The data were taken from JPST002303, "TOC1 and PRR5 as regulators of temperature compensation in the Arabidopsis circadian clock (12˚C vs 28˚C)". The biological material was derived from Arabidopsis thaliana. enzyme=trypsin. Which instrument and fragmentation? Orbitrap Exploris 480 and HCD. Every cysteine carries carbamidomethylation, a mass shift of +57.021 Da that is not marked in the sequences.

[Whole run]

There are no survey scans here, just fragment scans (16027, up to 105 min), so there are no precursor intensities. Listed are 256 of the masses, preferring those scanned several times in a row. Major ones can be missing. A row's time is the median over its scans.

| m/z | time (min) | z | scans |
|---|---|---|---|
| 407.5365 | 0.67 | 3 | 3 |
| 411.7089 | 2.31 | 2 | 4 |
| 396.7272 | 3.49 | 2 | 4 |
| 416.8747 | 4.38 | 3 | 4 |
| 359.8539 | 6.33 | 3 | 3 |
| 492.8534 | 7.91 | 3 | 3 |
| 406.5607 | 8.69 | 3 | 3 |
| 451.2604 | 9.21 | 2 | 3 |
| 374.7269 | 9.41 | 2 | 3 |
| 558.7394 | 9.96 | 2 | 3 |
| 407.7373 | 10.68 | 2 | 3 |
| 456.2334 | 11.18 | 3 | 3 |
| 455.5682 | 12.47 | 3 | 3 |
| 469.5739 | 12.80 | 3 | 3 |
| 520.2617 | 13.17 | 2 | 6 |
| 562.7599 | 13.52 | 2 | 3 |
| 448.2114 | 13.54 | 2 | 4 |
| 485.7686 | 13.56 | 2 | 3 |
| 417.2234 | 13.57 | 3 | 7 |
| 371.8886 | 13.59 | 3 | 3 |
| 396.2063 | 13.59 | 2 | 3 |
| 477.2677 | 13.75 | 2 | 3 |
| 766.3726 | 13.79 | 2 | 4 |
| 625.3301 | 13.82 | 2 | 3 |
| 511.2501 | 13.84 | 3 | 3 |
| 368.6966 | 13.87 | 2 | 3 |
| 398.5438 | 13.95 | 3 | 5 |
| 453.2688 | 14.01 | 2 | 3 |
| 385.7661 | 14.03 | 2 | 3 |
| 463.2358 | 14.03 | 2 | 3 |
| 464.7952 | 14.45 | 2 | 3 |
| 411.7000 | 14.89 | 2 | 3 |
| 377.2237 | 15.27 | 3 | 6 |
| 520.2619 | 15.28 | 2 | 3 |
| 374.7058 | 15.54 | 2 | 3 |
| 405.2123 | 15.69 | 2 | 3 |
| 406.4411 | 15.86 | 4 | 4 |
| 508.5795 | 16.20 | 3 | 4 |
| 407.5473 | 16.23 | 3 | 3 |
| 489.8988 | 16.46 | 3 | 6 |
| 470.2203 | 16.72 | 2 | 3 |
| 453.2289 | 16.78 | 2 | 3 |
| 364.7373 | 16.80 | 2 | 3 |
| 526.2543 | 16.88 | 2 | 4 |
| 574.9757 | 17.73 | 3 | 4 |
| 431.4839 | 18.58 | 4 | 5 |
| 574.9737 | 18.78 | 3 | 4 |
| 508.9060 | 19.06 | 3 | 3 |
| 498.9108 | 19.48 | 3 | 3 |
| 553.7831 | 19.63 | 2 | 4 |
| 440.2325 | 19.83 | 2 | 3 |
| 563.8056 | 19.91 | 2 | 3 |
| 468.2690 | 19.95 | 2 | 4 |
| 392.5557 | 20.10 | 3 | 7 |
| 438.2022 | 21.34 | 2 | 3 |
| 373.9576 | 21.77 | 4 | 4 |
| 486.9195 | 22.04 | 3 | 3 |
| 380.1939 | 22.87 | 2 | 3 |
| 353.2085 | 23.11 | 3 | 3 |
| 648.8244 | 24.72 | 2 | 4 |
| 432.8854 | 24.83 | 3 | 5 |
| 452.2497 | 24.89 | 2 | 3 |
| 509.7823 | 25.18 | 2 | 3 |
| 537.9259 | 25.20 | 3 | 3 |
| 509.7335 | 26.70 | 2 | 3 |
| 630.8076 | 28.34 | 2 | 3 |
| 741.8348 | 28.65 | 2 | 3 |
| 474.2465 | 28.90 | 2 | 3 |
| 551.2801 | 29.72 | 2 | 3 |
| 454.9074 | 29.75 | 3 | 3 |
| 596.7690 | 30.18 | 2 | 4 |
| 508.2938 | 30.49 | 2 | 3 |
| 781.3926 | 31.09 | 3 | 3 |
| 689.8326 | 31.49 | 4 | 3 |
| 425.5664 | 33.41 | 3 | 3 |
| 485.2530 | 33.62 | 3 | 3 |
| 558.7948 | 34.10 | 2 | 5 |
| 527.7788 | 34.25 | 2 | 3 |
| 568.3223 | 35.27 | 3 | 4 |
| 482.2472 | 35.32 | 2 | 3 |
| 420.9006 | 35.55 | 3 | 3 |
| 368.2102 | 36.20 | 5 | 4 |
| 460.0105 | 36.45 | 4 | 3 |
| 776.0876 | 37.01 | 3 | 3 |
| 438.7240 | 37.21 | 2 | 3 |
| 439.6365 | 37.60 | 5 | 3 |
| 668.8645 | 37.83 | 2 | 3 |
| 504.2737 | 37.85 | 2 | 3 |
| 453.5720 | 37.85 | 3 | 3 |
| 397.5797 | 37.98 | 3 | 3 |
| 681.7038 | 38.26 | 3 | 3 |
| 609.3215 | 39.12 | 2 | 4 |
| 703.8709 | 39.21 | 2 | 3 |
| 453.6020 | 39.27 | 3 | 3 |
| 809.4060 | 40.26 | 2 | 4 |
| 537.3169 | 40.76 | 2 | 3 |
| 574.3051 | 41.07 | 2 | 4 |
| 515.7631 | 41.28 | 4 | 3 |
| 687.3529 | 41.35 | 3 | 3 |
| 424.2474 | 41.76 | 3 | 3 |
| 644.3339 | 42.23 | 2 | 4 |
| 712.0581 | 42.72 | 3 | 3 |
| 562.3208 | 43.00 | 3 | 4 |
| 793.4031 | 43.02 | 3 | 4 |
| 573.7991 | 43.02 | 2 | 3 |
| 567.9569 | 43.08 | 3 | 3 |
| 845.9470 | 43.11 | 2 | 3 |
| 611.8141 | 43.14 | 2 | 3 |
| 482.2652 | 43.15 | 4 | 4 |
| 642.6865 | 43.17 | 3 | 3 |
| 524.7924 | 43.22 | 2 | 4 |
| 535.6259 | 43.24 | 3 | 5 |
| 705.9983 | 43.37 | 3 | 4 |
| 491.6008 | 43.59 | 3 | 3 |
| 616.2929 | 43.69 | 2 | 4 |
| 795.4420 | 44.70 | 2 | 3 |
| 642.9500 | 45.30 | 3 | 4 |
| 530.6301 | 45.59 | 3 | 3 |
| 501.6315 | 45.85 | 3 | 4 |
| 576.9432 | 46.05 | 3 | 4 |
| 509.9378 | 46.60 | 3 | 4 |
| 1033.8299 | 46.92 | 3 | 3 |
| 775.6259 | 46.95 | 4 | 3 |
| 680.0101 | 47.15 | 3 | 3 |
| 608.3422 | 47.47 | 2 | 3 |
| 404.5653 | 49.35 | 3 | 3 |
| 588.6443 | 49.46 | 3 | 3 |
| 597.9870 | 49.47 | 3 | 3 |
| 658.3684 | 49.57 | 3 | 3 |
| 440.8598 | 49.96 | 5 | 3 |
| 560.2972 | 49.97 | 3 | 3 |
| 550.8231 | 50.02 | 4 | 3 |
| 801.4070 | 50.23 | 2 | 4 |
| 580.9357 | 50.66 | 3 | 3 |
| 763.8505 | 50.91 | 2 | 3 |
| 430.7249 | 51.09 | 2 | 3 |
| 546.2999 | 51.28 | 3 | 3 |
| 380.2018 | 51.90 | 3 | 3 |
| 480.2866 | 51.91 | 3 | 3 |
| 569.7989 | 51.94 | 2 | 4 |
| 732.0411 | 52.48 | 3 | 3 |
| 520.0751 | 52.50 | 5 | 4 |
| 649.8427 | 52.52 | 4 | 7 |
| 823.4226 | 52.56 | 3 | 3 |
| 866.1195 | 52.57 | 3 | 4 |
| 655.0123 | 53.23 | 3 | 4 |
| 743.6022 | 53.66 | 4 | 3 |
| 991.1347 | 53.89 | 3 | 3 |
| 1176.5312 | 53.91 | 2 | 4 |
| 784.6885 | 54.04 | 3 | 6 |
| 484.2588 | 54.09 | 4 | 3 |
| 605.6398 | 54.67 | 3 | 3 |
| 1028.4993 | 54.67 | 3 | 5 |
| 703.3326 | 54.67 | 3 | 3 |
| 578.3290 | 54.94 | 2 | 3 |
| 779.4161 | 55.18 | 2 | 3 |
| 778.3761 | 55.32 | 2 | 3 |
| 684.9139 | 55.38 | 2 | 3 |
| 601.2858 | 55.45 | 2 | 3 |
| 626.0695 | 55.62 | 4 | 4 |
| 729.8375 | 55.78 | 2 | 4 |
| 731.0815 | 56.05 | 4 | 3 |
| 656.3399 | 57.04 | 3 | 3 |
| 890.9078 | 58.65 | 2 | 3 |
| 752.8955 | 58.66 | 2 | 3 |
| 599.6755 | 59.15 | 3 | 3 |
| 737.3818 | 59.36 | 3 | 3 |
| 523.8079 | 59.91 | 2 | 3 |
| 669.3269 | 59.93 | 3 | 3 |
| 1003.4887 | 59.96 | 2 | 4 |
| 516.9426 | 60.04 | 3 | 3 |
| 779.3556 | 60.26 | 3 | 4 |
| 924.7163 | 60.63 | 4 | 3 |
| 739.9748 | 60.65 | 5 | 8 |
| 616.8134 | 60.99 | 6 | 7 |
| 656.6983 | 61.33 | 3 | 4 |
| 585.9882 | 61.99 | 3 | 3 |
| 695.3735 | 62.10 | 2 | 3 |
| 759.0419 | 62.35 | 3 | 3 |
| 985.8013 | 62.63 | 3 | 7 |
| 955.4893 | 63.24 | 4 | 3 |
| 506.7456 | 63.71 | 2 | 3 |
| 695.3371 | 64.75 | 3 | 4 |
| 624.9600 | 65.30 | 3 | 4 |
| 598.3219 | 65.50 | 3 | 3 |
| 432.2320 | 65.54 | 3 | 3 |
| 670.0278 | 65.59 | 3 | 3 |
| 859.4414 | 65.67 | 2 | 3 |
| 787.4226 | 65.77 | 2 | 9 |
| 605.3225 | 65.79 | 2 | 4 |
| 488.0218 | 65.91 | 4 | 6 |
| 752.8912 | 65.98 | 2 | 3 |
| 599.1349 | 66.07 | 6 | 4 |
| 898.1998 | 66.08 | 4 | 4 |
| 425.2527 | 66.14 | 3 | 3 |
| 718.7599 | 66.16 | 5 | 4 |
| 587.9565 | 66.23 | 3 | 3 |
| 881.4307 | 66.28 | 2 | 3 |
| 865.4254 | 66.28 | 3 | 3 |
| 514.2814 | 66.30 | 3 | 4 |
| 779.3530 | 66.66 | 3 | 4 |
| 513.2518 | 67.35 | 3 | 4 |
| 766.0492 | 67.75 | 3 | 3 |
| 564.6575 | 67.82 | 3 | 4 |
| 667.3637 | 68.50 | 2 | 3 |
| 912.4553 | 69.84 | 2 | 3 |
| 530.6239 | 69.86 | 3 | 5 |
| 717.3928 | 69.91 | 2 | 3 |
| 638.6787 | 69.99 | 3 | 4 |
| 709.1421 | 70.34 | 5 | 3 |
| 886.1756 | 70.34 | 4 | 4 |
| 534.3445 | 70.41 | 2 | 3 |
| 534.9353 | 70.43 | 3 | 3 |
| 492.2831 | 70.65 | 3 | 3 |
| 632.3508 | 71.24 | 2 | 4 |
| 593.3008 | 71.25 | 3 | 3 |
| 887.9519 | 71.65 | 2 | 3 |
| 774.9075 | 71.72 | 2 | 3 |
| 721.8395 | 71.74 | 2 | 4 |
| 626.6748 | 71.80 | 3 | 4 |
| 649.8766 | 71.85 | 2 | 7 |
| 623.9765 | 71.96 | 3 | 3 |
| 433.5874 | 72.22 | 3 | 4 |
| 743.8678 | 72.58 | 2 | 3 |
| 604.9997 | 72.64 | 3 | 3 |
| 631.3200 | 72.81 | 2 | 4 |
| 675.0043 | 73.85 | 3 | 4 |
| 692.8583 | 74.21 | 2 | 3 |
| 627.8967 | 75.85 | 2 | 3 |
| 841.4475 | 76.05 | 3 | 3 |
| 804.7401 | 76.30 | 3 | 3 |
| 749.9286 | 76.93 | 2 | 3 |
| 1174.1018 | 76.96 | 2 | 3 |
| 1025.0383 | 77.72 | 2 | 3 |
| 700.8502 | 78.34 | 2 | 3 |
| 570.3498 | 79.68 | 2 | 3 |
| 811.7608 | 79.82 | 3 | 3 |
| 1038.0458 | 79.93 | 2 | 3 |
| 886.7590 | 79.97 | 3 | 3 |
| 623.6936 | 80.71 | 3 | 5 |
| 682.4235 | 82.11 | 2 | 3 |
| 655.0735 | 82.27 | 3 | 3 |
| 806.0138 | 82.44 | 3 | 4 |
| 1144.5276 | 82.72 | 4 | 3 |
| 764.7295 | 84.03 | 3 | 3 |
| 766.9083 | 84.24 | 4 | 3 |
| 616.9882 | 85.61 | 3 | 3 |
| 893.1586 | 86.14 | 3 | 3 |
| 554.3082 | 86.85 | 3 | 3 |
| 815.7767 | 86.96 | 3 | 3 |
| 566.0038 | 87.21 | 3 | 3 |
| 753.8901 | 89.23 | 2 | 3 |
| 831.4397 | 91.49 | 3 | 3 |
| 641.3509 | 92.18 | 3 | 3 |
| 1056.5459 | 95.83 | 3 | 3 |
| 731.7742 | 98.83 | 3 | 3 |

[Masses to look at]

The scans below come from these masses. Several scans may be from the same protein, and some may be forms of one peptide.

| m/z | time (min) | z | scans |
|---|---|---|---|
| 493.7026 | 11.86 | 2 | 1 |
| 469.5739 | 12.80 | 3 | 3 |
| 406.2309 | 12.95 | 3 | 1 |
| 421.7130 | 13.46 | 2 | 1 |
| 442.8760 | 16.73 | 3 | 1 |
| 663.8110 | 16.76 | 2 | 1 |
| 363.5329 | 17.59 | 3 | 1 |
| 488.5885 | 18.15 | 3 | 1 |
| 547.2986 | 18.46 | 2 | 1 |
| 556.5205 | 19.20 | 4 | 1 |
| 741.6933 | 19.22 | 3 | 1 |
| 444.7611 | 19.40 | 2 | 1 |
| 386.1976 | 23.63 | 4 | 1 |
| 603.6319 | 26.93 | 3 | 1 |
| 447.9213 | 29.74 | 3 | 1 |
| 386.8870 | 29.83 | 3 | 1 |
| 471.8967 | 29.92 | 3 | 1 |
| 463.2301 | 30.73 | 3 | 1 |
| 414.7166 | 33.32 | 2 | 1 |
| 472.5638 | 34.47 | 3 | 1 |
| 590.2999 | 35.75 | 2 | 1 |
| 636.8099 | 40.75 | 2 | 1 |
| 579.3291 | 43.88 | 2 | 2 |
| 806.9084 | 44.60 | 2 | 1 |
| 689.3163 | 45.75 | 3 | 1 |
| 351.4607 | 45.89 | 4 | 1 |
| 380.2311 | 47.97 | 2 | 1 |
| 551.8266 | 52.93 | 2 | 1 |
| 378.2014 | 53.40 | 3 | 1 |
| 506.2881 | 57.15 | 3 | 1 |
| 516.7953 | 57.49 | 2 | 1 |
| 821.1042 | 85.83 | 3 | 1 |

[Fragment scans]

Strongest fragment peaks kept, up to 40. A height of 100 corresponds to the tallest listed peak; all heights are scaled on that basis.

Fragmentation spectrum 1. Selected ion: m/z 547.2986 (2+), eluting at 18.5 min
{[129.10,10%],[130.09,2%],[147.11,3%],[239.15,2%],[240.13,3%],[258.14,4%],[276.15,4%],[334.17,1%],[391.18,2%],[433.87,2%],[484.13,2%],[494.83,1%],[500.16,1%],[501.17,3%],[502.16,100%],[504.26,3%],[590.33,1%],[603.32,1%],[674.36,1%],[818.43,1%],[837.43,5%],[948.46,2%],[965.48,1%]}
Putative peptide: KQYAVLDEK
Assignment confidence: 99%
From: Reticulon-like protein B1 (RTNLB1, Q9SUR3) (or a close relative)
Marked peaks:
y1-H2O: 129.10
y1-NH3: 130.09
y1: 147.11
b2-H2O: 239.15
b2-NH3: 240.13
y2-H2O: 258.14
y2: 276.15
int(YAV): 334.17
y3: 391.18
y4: 504.26
b5: 590.33
y5: 603.32
y6: 674.36
b7: 818.43
y7: 837.43
y8-NH3: 948.46
y8: 965.48

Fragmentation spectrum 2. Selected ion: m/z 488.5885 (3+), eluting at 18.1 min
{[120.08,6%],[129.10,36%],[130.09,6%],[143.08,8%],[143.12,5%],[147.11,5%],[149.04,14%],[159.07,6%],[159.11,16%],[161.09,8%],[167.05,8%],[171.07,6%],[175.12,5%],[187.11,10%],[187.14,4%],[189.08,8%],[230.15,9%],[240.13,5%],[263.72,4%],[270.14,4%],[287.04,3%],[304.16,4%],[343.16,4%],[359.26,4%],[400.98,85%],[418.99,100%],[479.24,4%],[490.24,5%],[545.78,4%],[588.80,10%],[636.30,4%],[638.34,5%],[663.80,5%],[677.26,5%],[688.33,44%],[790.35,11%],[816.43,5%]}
Putative peptide: STVSATTKPTPMSR
Assignment confidence: 90%
From: Flocculation FLO11-like protein (AXX17_At2g37080, A0A178VZ51)
Marked peaks:
a2: 161.09
b2-H2O: 171.07
y1: 175.12
b2: 189.08
b3-H2O: 270.14
b10-NH3++: 479.24
y4: 490.24
y11++: 588.80
b13-H2O++: 636.30
y12++: 638.34
y6: 688.33
y7: 816.43

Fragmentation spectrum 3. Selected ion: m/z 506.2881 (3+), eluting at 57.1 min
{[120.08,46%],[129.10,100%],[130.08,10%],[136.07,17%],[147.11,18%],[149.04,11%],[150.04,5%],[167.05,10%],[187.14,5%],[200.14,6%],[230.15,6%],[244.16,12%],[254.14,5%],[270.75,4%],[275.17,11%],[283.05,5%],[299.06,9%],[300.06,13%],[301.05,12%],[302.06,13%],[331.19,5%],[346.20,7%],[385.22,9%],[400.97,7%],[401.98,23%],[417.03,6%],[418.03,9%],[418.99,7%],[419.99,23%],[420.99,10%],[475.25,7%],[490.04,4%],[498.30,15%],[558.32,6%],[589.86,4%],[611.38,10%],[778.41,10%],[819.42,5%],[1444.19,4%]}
Putative peptide: IRDLLQGYNLSPK
Assignment confidence: 99%
From: Protein OBERON 2 (OBE2, Q9LUB7)
Marked peaks:
y1-H2O: 129.10
y1-NH3: 130.08
Y immonium: 136.07
y1: 147.11
y2: 244.16
y3: 331.19
b3: 385.22
b4: 498.30
y5: 558.32
b5: 611.38
y7: 778.41

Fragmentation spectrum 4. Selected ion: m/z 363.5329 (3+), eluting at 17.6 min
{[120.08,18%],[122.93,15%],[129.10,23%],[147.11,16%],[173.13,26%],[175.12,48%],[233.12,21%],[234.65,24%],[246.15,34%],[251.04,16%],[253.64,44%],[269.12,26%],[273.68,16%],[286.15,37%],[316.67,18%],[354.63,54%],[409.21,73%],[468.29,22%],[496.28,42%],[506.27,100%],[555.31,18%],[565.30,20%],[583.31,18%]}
Putative peptide: ERPLSPYAR
Assignment confidence: 99%
From: Protein TIC 62, chloroplastic (TIC62, Q8H0U5)
Marked peaks:
y1: 175.12
y2: 246.15
y4++: 253.64
b2-NH3: 269.12
b2: 286.15
y3: 409.21
a4: 468.29
b4: 496.28
y4: 506.27
b5-H2O: 565.30
b5: 583.31

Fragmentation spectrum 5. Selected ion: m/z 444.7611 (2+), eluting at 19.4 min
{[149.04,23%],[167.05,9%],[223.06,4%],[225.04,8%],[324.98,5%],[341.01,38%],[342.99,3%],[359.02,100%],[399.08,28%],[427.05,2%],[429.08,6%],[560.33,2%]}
Putative peptide: AGSLVQSVK
Assignment confidence: 60%
From: Protein TIC 62, chloroplastic (TIC62, Q8H0U5), if the peptide is right
Marked peaks:
y5: 560.33

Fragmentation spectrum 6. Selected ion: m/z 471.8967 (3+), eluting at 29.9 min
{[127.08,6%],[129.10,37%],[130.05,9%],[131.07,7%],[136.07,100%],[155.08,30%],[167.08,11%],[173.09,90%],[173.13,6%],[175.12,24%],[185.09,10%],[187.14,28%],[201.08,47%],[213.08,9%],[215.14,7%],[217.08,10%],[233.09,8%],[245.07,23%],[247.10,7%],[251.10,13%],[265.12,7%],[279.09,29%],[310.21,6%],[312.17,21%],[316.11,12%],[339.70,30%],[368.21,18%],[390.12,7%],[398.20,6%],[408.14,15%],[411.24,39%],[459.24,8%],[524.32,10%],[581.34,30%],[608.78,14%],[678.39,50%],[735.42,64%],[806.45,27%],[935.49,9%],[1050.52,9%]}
Putative peptide: AEYDEAGPGIVHR
Assignment confidence: 99%
From: Actin-8 (ACT8, Q96293) (or a close relative)
Marked peaks:
int(GP-CO): 127.08
Y immonium: 136.07
int(GP): 155.08
a2: 173.09
y1: 175.12
b2: 201.08
int(DE-CO): 217.08
int(DE): 245.07
int(YD-CO): 251.10
int(YD): 279.09
y2: 312.17
int(DEA): 316.11
y6++: 339.70
y7++: 368.21
int(EYD-H2O): 390.12
int(EYD): 408.14
y3: 411.24
y9-H2O++: 459.24
y4: 524.32
y5: 581.34
y6: 678.39
y7: 735.42
y8: 806.45
y9: 935.49
y10: 1050.52

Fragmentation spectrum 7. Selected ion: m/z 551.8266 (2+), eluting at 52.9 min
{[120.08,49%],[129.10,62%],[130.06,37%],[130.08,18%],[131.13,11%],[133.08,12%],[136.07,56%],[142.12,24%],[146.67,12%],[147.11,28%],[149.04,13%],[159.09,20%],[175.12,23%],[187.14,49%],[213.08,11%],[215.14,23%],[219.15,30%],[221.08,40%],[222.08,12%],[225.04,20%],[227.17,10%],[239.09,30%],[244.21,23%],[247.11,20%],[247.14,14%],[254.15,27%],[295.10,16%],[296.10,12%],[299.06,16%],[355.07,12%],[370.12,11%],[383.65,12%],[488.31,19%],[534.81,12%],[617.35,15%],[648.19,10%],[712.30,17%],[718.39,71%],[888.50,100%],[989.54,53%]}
Putative peptide: ITGLTEVTLR
Assignment confidence: 99%
From: Plant-specific TFIIB-related protein 1 (PBRP1, O23215)
Marked peaks:
y1: 175.12
a2: 187.14
b2: 215.14
b3-H2O: 254.15
y4: 488.31
y5: 617.35
y8: 888.50
y9: 989.54

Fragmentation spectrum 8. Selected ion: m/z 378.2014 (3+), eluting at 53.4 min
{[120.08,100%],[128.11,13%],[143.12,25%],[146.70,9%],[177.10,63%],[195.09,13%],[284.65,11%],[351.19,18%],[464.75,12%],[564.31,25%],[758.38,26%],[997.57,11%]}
Putative peptide: GFGLGHEFLR
Assignment confidence: 90%
From: GTP-binding protein OBGC, chloroplastic (OBGL, Q8L7L0)
Marked peaks:
F immonium: 120.08
a2: 177.10
int(GH): 195.09
y5++: 351.19
y8++: 464.75
y4: 564.31

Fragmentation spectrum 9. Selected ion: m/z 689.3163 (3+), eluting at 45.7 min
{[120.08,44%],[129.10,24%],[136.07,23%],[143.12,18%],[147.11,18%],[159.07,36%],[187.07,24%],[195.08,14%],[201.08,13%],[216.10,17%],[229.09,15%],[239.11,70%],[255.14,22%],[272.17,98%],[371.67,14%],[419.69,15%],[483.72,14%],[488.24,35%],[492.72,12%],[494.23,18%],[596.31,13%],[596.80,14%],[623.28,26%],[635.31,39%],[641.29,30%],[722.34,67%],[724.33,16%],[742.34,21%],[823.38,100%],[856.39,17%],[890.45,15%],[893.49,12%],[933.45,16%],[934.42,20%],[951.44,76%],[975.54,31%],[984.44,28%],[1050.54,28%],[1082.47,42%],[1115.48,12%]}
Putative peptide: HTPGTFTNQMQTSFSEPR
Assignment confidence: 99%
From: Small ribosomal subunit protein uS2z (RPSaA, Q08682) (or a close relative)
Marked peaks:
F immonium: 120.08
int(GT): 159.07
int(TN): 216.10
b2: 239.11
y2-NH3: 255.14
y2: 272.17
b7++: 371.67
b8-H2O++: 419.69
b9-H2O++: 483.72
y4: 488.24
b9++: 492.72
b5: 494.23
b6-H2O: 623.28
y5: 635.31
b6: 641.29
y6: 722.34
b7-H2O: 724.33
b7: 742.34
y7: 823.38
b8: 856.39
y8-NH3: 934.42
y8: 951.44
b9: 984.44
y9: 1082.47
b10: 1115.48

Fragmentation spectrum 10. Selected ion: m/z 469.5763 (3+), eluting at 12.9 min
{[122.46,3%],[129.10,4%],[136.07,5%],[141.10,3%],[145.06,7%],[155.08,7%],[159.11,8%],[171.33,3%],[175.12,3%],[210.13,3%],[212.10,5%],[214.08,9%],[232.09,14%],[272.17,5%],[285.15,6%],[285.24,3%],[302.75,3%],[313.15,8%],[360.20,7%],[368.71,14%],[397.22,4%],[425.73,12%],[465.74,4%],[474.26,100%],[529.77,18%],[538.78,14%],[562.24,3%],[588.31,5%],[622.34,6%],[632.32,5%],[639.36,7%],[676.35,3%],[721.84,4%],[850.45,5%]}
Putative peptide: SGSVEPGGPPGGRPR
Assignment confidence: 99%
From: Flocculation FLO11-like protein (AXX17_At2g37080, A0A178VZ51)
Marked peaks:
b2: 145.06
int(PG): 155.08
y1: 175.12
int(PGG): 212.10
b3-H2O: 214.08
b3: 232.09
y2: 272.17
b4-H2O: 313.15
y7-NH3++: 360.20
y7++: 368.71
y8++: 397.22
y9++: 425.73
y10-NH3++: 465.74
y10++: 474.26
y11-H2O++: 529.77
y11++: 538.78
y12++: 588.31
y6-NH3: 622.34
y6: 639.36
y9: 850.45

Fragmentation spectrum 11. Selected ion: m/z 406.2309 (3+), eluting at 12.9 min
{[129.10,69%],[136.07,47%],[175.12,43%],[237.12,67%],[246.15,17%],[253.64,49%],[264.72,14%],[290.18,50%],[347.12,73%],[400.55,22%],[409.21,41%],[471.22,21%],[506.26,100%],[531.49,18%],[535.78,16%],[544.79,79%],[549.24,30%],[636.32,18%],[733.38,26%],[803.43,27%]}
Compared with scan 4, this peptide measures about 128.09 Da heavier. The peaks in common include that scan's y1, y2, y3, y4 and y4++.
Putative peptide: KERPLSPYAR
Assignment confidence: 99%
From: Protein TIC 62, chloroplastic (TIC62, Q8H0U5)
Marked peaks:
Y immonium: 136.07
y1: 175.12
y2: 246.15
y4++: 253.64
precursor-NH3+++: 400.55
y3: 409.21
y4: 506.26
y9-H2O++: 535.78
y9++: 544.79
y7: 803.43

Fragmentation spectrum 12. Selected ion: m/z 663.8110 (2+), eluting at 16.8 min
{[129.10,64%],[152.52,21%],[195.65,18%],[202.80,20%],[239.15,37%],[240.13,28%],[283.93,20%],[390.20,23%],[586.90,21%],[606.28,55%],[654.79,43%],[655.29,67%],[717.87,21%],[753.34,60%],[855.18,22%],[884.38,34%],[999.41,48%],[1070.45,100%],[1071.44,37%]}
Putative peptide: QKADMFSESQR
Assignment confidence: 99%
From: Probable ATP synthase 24 kDa subunit, mitochondrial (At2g21870, Q9SJ12)
Marked peaks:
b2-H2O: 239.15
b2-NH3: 240.13
y3: 390.20
y5: 606.28
precursor-H2O++: 654.79
precursor-NH3++: 655.29
y6: 753.34
y7: 884.38
y8: 999.41
y9: 1070.45

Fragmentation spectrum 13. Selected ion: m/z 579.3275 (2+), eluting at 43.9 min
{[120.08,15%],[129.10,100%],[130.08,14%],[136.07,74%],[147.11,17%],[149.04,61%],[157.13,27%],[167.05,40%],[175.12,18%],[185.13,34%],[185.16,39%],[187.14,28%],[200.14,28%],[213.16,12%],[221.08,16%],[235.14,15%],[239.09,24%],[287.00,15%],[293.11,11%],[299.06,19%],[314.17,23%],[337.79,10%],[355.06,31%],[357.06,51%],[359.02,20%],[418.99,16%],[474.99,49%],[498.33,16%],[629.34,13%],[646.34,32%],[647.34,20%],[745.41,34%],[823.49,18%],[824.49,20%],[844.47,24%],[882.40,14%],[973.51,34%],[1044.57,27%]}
Putative peptide: IAEVVQETLR
Assignment confidence: 99%
From: Protein OBERON 2 (OBE2, Q9LUB7)
Marked peaks:
a2: 157.13
y1: 175.12
b2: 185.13
b3: 314.17
y5: 646.34
y6: 745.41
y7: 844.47
y8: 973.51
y9: 1044.57

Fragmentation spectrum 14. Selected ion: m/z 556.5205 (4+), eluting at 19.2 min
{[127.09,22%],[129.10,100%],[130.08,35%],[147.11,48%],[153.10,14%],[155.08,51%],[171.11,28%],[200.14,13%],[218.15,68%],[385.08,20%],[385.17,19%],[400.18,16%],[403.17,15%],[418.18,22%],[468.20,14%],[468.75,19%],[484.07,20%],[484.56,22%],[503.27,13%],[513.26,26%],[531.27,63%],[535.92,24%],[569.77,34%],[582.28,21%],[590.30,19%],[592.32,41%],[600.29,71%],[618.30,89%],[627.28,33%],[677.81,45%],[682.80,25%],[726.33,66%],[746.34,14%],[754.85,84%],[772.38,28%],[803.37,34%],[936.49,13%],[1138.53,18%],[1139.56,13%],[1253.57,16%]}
Putative peptide: KSDSLSPGPTDSDTDKSSTVAK
Assignment confidence: 90%
From: Protein TIC 62, chloroplastic (TIC62, Q8H0U5)
Marked peaks:
int(PG-CO): 127.09
y1-H2O: 129.10
y1-NH3: 130.08
y1: 147.11
int(PG): 155.08
int(VA): 171.11
y2-H2O: 200.14
y2: 218.15
b4-H2O: 400.18
b4: 418.18
int(PGPTD): 468.20
y9++: 468.75
y14+++: 484.56
a5: 503.27
b5-H2O: 513.26
b5: 531.27
y16+++: 535.92
y11++: 569.77
a6: 590.30
y6: 592.32
b6-H2O: 600.29
b6: 618.30
y12++: 627.28
y13++: 677.81
y14++: 726.33
y15-NH3++: 746.34
y15++: 754.85
b8: 772.38
y16++: 803.37
y9: 936.49
y11: 1138.53
y12: 1253.57

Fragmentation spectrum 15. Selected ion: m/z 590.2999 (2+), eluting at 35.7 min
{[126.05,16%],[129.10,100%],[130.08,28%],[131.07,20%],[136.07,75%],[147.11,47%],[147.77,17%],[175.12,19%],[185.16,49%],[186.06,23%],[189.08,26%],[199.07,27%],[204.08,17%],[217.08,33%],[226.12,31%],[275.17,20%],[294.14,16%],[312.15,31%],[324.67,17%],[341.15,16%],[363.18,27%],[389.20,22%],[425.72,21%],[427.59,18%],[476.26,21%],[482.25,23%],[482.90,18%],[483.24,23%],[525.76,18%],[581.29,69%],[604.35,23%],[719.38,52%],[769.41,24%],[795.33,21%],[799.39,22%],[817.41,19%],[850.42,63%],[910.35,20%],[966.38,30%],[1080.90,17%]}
Putative peptide: ESLMDKISEK
Assignment confidence: 99%
From: Reticulon-like protein B1 (RTNLB1, Q9SUR3)
Marked peaks:
y1-H2O: 129.10
y1-NH3: 130.08
y1: 147.11
a2: 189.08
b2-H2O: 199.07
b2: 217.08
b3-H2O: 312.15
y3: 363.18
y7++: 425.72
y4: 476.26
precursor-H2O++: 581.29
y5: 604.35
y6: 719.38
b7-H2O: 799.39
b7: 817.41
y7: 850.42

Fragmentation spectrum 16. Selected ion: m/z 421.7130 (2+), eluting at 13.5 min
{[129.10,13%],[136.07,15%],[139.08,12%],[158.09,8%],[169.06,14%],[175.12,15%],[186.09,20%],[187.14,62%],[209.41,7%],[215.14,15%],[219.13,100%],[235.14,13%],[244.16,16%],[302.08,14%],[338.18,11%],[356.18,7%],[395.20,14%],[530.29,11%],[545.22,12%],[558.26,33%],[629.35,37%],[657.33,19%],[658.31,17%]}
Putative peptide: GQVYGYR
Assignment confidence: 99%
From: Phospholipase D delta (PLDDELTA, Q9C5Y0)
Marked peaks:
Y immonium: 136.07
a2: 158.09
b2-NH3: 169.06
y1: 175.12
b2: 186.09
y2: 338.18
y3: 395.20
y4: 558.26
y5: 657.33

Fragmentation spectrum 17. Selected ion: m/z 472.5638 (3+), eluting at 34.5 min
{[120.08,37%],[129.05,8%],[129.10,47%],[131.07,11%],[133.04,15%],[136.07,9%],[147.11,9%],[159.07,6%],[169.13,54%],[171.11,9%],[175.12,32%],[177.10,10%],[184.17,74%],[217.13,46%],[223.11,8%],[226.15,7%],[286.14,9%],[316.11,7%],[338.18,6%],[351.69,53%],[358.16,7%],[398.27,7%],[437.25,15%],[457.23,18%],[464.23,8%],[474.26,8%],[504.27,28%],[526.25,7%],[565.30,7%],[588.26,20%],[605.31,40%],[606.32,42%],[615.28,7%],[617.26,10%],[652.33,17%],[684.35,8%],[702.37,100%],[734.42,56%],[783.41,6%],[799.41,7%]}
Putative peptide: KGGDVCFSQVYR
Assignment confidence: 99%
From: Serine/arginine-rich-splicing factor SR34 (SR34, O22315)
Marked peaks:
F immonium: 120.08
C(cam) immonium: 133.04
Y immonium: 136.07
y1: 175.12
y2: 338.18
b4: 358.16
y3: 437.25
b5: 457.23
y4: 565.30
b6: 617.26
y5: 652.33
y6: 799.41

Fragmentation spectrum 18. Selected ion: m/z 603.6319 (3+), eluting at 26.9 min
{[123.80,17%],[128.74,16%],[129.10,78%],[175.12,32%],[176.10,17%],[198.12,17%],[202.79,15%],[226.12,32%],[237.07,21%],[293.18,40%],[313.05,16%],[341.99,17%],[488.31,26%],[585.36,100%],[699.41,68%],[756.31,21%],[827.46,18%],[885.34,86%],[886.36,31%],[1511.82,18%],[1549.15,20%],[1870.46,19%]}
Putative peptide: KENPDGDEPQNPTLVR
Assignment confidence: 90%
From: AMP deaminase (AMPD, O80452)
Marked peaks:
y1: 175.12
b4-H2O++: 226.12
y5++: 293.18
y4: 488.31
y5: 585.36
y6: 699.41
b7: 756.31
y7: 827.46
b8: 885.34

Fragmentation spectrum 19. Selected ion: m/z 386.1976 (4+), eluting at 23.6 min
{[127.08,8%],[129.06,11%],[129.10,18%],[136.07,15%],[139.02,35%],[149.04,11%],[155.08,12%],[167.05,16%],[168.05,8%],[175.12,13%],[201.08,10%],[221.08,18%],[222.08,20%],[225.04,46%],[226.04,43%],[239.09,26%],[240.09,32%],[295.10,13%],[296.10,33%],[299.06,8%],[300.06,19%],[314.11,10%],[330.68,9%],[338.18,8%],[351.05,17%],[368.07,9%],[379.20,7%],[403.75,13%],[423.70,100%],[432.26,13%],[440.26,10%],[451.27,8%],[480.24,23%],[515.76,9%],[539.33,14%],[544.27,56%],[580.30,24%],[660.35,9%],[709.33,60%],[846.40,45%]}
Against scan 6, the neutral mass is about 128.09 Da heavier. Shared peaks include scan 6's b2. Shifted by that mass, divided by the ion's charge: that scan's y2 to 440.26 (y3 here), y3 to 539.33 (y4 here), y6++ to 403.75 (y7++ here), y7++ to 432.26 (y8++ here).
Putative peptide: AEYDEAGPGIVHRK
Assignment confidence: 90%
From: Actin-8 (ACT8, Q96293) (or a close relative)
Marked peaks:
y1-H2O: 129.10
Y immonium: 136.07
b2: 201.08
y7++: 403.75
y8++: 432.26
y3: 440.26
y4: 539.33

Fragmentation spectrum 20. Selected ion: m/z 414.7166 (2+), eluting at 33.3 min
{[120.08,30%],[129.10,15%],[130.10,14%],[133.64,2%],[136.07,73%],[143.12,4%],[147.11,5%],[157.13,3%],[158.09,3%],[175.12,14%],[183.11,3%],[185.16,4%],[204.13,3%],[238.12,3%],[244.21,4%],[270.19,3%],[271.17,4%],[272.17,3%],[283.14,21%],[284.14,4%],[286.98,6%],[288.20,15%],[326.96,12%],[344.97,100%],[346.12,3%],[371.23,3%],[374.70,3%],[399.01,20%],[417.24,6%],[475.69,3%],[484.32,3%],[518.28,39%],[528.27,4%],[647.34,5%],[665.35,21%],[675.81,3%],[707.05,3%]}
Putative peptide: YFISNGK
Assignment confidence: 45%
From: LEC14B homolog (T4I9.10, Q9ZT99), if the peptide is right
Marked peaks:
F immonium: 120.08
Y immonium: 136.07
y1: 147.11
y2: 204.13
a2: 283.14
y5: 518.28
y6-H2O: 647.34
y6: 665.35

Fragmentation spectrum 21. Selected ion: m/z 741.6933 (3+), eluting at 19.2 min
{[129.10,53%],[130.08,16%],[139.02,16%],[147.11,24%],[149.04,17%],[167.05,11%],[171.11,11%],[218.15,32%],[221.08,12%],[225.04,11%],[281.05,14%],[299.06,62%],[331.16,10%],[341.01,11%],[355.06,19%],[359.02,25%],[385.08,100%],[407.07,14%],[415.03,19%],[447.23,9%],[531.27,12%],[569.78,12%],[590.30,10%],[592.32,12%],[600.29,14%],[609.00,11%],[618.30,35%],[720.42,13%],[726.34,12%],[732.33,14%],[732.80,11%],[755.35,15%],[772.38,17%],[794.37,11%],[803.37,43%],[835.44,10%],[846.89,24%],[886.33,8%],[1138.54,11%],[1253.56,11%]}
Same neutral mass as scan 14, in a different charge state and at about the same time. Shared peaks include scan 14's y1, y2, y6, y11, y11++, y12, y14++ and y16++.
Putative peptide: KSDSLSPGPTDSDTDKSSTVAK
Assignment confidence: 90%
From: Protein TIC 62, chloroplastic (TIC62, Q8H0U5)
Marked peaks:
y1-H2O: 129.10
y1-NH3: 130.08
y1: 147.11
int(VA): 171.11
y2: 218.15
b3: 331.16
b5: 531.27
y11++: 569.78
a6: 590.30
y6: 592.32
b6-H2O: 600.29
b6: 618.30
y7: 720.42
y14++: 726.34
b8-NH3: 755.35
b8: 772.38
y16-H2O++: 794.37
y16++: 803.37
y8: 835.44
y17++: 846.89
y11: 1138.54
y12: 1253.56

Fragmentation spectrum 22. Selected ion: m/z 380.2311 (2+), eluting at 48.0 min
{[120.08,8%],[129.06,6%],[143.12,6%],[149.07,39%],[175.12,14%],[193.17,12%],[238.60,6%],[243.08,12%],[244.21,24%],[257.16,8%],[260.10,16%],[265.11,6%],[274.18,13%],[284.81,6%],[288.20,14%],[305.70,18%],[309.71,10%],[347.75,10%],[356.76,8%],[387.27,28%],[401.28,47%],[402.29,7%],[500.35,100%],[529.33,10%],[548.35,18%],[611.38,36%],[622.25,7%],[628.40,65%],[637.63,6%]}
Putative peptide: MIAGVLR
Assignment confidence: 90%
From: Small ribosomal subunit protein uS10m (RPS10, P42797)
Marked peaks:
y1: 175.12
y2: 288.20
y3: 387.27
y6-NH3: 611.38
y6: 628.40

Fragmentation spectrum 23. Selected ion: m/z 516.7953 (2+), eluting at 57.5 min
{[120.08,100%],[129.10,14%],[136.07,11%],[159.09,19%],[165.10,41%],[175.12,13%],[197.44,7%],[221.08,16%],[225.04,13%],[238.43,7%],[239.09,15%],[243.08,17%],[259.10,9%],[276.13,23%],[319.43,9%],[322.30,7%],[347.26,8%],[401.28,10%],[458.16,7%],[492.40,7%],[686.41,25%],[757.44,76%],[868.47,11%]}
Putative peptide: FQAAVDILR
Assignment confidence: 99%
From: Probable ATP synthase 24 kDa subunit, mitochondrial (At2g21870, Q9SJ12)
Marked peaks:
F immonium: 120.08
y1: 175.12
b2-NH3: 259.10
b2: 276.13
y3: 401.28
y6: 686.41
y7: 757.44
y8-NH3: 868.47

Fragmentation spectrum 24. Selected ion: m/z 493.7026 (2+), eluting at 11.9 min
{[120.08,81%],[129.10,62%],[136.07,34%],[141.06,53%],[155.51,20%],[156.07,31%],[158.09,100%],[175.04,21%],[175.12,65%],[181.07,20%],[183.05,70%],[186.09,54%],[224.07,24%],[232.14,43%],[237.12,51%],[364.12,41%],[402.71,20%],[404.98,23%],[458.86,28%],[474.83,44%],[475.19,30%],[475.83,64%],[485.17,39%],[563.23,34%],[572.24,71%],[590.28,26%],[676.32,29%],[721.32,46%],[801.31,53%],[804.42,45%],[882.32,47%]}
Putative peptide: NADNPHGDF
Assignment confidence: 90%
From: Plant-specific TFIIB-related protein 1 (PBRP1, O23215)
Marked peaks:
F immonium: 120.08
a2: 158.09
b2: 186.09
y4: 475.19
y5: 572.24
y7: 801.31

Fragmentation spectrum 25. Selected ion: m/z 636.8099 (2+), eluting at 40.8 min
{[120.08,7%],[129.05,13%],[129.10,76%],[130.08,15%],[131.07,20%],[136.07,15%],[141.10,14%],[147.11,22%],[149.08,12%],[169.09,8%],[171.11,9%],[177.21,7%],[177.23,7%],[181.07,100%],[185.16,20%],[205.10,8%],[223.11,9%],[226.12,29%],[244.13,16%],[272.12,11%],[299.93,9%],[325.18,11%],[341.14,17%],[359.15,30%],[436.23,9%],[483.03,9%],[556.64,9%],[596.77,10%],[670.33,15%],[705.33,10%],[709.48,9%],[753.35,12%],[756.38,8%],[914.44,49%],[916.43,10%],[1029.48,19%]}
Putative peptide: DKDPFSFTSTK
Assignment confidence: 90%
From: Casein kinase II subunit beta-3 (CKB3, O81275)
Marked peaks:
F immonium: 120.08
y1-H2O: 129.10
y1-NH3: 130.08
y1: 147.11
b2-H2O: 226.12
b2: 244.13
b3-H2O: 341.14
b3: 359.15
y6: 670.33
y9: 1029.48

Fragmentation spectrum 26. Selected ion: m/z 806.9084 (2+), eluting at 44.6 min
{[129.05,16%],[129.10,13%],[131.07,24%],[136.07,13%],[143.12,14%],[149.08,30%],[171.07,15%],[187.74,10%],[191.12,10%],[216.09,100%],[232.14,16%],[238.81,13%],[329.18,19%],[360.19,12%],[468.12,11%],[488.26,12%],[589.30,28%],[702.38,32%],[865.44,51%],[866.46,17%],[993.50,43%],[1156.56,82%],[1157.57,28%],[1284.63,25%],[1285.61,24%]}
Putative peptide: TNLQYQYLTQQGR
Assignment confidence: 99%
From: YTH domain-containing protein ECT3 (ECT3, F4K1Z0)
Marked peaks:
Y immonium: 136.07
b2: 216.09
y2: 232.14
b3: 329.18
y5: 589.30
y6: 702.38
y7: 865.44
y8: 993.50
y9: 1156.56

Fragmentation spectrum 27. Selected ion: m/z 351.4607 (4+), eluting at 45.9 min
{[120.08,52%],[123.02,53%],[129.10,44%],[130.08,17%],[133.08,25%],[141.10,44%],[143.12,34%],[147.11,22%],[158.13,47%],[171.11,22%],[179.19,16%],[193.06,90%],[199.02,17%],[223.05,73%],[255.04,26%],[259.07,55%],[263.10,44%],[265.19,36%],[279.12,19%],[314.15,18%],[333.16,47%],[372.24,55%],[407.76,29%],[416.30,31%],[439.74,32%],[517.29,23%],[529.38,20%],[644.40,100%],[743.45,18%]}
Putative peptide: NKFQAAVDILRK
Assignment confidence: 99%
From: Probable ATP synthase 24 kDa subunit, mitochondrial (At2g21870, Q9SJ12)
Marked peaks:
F immonium: 120.08
y1-H2O: 129.10
y1-NH3: 130.08
y1: 147.11
y4++: 265.19
y6++: 372.24
y7++: 407.76
y3: 416.30
y4: 529.38
y5: 644.40

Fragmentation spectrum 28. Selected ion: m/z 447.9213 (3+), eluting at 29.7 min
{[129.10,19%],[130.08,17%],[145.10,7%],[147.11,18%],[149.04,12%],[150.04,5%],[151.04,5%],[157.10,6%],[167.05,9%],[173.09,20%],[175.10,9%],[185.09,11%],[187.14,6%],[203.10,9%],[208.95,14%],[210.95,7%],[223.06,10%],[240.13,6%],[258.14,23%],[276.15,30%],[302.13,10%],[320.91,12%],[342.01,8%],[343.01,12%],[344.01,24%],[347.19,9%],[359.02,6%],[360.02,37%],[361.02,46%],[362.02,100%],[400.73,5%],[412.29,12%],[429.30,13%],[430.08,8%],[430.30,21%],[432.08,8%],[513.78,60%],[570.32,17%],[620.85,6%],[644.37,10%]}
Putative peptide: TTLPERPLSATR
Assignment confidence: 90%
From: Flocculation FLO11-like protein (AXX17_At2g37080, A0A178VZ51)
Marked peaks:
a2: 175.10
b2-H2O: 185.09
b2: 203.10
y7++: 400.73
y9++: 513.78
y10++: 570.32
y11++: 620.85
y6: 644.37

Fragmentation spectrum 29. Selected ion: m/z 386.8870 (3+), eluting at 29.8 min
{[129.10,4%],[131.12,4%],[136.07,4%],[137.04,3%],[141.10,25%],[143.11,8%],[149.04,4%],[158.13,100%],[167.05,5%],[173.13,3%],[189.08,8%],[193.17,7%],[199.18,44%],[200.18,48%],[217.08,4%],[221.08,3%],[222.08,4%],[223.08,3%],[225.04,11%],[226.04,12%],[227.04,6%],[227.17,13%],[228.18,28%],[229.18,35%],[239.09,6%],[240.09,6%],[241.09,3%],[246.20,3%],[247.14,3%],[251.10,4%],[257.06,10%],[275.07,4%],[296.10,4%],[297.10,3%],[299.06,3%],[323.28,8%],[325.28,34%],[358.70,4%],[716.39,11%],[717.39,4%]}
Putative peptide: SEILGGAIDRK
Assignment confidence: 60%
From: Casein kinase II subunit beta-3 (CKB3, O81275) (or a close relative), if the peptide is right
Marked peaks:
y1-H2O: 129.10
a2: 189.08
b2: 217.08
y7++: 358.70
y7: 716.39

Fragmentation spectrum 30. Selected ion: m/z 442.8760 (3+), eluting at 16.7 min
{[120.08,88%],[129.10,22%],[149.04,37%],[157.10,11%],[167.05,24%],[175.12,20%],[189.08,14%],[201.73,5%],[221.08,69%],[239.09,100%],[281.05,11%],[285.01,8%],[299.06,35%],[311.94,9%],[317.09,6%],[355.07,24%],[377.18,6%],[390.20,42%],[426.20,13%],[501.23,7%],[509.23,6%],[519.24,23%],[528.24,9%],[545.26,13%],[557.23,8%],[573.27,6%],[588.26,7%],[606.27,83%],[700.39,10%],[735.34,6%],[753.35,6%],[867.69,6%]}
Same neutral mass as scan 12, in a different charge state and at about the same time. Shared peaks include scan 12's y3, y5 and y6.
Putative peptide: QKADMFSESQR
Assignment confidence: 99%
From: Probable ATP synthase 24 kDa subunit, mitochondrial (At2g21870, Q9SJ12)
Marked peaks:
b2-H2O++: 120.08
y1: 175.12
y6++: 377.18
y3: 390.20
b4-NH3: 426.20
y4-H2O: 501.23
y4: 519.24
b5-NH3: 557.23
y5-H2O: 588.26
y5: 606.27
y6-H2O: 735.34
y6: 753.35

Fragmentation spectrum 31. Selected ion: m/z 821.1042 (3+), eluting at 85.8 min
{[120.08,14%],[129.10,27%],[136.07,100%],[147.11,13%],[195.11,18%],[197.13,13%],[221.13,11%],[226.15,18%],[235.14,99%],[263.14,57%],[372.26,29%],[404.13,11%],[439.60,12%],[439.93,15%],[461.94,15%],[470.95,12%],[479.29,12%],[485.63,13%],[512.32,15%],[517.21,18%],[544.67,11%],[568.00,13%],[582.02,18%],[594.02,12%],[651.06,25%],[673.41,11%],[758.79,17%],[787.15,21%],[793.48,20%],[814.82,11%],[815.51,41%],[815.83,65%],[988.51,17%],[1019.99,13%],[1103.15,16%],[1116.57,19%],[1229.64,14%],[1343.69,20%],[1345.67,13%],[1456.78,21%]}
Putative peptide: VYLSSNDLLLNLQEMNLEPKK
Assignment confidence: 90%
From: Prohibitin-2, mitochondrial (PHB2, Q9ZNT7)
Marked peaks:
y1-H2O: 129.10
Y immonium: 136.07
y1: 147.11
int(PK): 226.15
a2: 235.14
b2: 263.14
y3: 372.26
y8: 988.51
y9: 1116.57
y10: 1229.64
y11: 1343.69
y12: 1456.78

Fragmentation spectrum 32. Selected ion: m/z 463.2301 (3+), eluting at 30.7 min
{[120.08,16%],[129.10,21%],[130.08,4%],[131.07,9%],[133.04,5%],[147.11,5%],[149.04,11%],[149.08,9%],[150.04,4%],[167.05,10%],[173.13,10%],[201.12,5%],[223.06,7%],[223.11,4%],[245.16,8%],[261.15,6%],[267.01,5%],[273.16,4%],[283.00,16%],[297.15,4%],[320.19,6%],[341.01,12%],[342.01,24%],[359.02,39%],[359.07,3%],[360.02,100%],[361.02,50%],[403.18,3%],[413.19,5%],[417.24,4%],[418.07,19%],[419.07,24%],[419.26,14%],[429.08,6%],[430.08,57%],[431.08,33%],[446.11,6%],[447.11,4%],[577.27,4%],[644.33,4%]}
Putative peptide: FQHVLDACGVNK
Assignment confidence: 90%
From: GTP-binding protein OBGC, chloroplastic (OBGL, Q8L7L0)
Marked peaks:
F immonium: 120.08
y1-H2O: 129.10
y1-NH3: 130.08
C(cam) immonium: 133.04
y1: 147.11
y2: 261.15
b3: 413.19
y4: 417.24
y5: 577.27

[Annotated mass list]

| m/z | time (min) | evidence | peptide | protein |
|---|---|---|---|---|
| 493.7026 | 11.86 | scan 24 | NADNPHGDF | PBRP1 |
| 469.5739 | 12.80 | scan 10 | SGSVEPGGPPGGRPR | Flocculation FLO11-like protein (A0A178VZ51) |
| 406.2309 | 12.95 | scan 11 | KERPLSPYAR | TIC62 |
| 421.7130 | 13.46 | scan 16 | GQVYGYR | PLDDELTA |
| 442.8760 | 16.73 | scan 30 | QKADMFSESQR | At2g21870 |
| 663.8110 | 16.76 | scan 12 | QKADMFSESQR | At2g21870 |
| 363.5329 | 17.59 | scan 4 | ERPLSPYAR | TIC62 |
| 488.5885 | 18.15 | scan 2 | STVSATTKPTPMSR | Flocculation FLO11-like protein (A0A178VZ51) |
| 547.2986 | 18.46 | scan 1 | KQYAVLDEK | RTNLB1 (or a close relative) |
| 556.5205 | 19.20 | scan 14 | KSDSLSPGPTDSDTDKSSTVAK | TIC62 |
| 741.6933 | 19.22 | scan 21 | KSDSLSPGPTDSDTDKSSTVAK | TIC62 |
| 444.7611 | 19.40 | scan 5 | AGSLVQSVK (uncertain) | TIC62, if the peptide is right |
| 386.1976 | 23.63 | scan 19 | AEYDEAGPGIVHRK | ACT8 (or a close relative) |
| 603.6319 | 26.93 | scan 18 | KENPDGDEPQNPTLVR | AMPD |
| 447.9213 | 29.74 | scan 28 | TTLPERPLSATR | Flocculation FLO11-like protein (A0A178VZ51) |
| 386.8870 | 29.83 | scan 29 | SEILGGAIDRK (uncertain) | CKB3 (or a close relative), if the peptide is right |
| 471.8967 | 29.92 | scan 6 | AEYDEAGPGIVHR | ACT8 (or a close relative) |
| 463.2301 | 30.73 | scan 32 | FQHVLDACGVNK | OBGL |
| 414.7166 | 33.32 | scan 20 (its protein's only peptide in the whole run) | YFISNGK (only a guess) | T4I9.10, if the peptide is right (rests on one peptide) |
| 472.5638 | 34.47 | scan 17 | KGGDVCFSQVYR | SR34 |
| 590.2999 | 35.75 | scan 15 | ESLMDKISEK | RTNLB1 |
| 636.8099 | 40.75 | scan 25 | DKDPFSFTSTK | CKB3 |
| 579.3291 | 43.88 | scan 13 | IAEVVQETLR | OBE2 |
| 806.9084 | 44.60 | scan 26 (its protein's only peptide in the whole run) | TNLQYQYLTQQGR | ECT3 (rests on one peptide) |
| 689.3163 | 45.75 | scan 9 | HTPGTFTNQMQTSFSEPR | RPSaA (or a close relative) |
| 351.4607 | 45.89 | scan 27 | NKFQAAVDILRK | At2g21870 |
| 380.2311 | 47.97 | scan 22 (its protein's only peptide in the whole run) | MIAGVLR | RPS10 (rests on one peptide) |
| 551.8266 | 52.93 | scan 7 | ITGLTEVTLR | PBRP1 |
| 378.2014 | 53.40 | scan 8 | GFGLGHEFLR | OBGL |
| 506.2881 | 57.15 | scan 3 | IRDLLQGYNLSPK | OBE2 |
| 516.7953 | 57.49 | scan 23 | FQAAVDILR | At2g21870 |
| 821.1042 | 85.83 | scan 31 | VYLSSNDLLLNLQEMNLEPKK | PHB2 |

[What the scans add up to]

- Scans 1 and 15: 2 peptides of Reticulon-like protein B1 (RTNLB1, Q9SUR3). These scans cover residues 24-33 and 251-259 of its 275 residues. 1 of the peptides could also come from a close relative.
- Scans 2, 10 and 28: 3 peptides of Flocculation FLO11-like protein (AXX17_At2g37080, A0A178VZ51). These scans cover residues 227-240, 389-400 and 410-424 of its 607 residues.
- Scans 3 and 13: 2 peptides of Protein OBERON 2 (OBE2, Q9LUB7). These scans cover residues 393-402 and 547-559 of its 574 residues.
- Scans 4, 11, 14 and 21: 3 peptides of Protein TIC 62, chloroplastic (TIC62, Q8H0U5). These scans cover residues 441-450 and 469-490 of its 641 residues. Scan 5 may belong here too.
- Scans 6 and 19: 2 peptides of Actin-8 (ACT8, Q96293). These scans cover residues 362-375 of its 377 residues. Each could also come from a close relative.
- Scans 7 and 24: 2 peptides of Plant-specific TFIIB-related protein 1 (PBRP1, O23215). These scans cover residues 295-304 and 495-503 of its 503 residues.
- Scans 8 and 32: 2 peptides of GTP-binding protein OBGC, chloroplastic (OBGL, Q8L7L0). These scans cover residues 443-452 and 621-632 of its 681 residues.
- Scans 12, 23, 27 and 30: 3 peptides of Probable ATP synthase 24 kDa subunit, mitochondrial (At2g21870, Q9SJ12). These scans cover residues 56-67 and 92-102 of its 240 residues.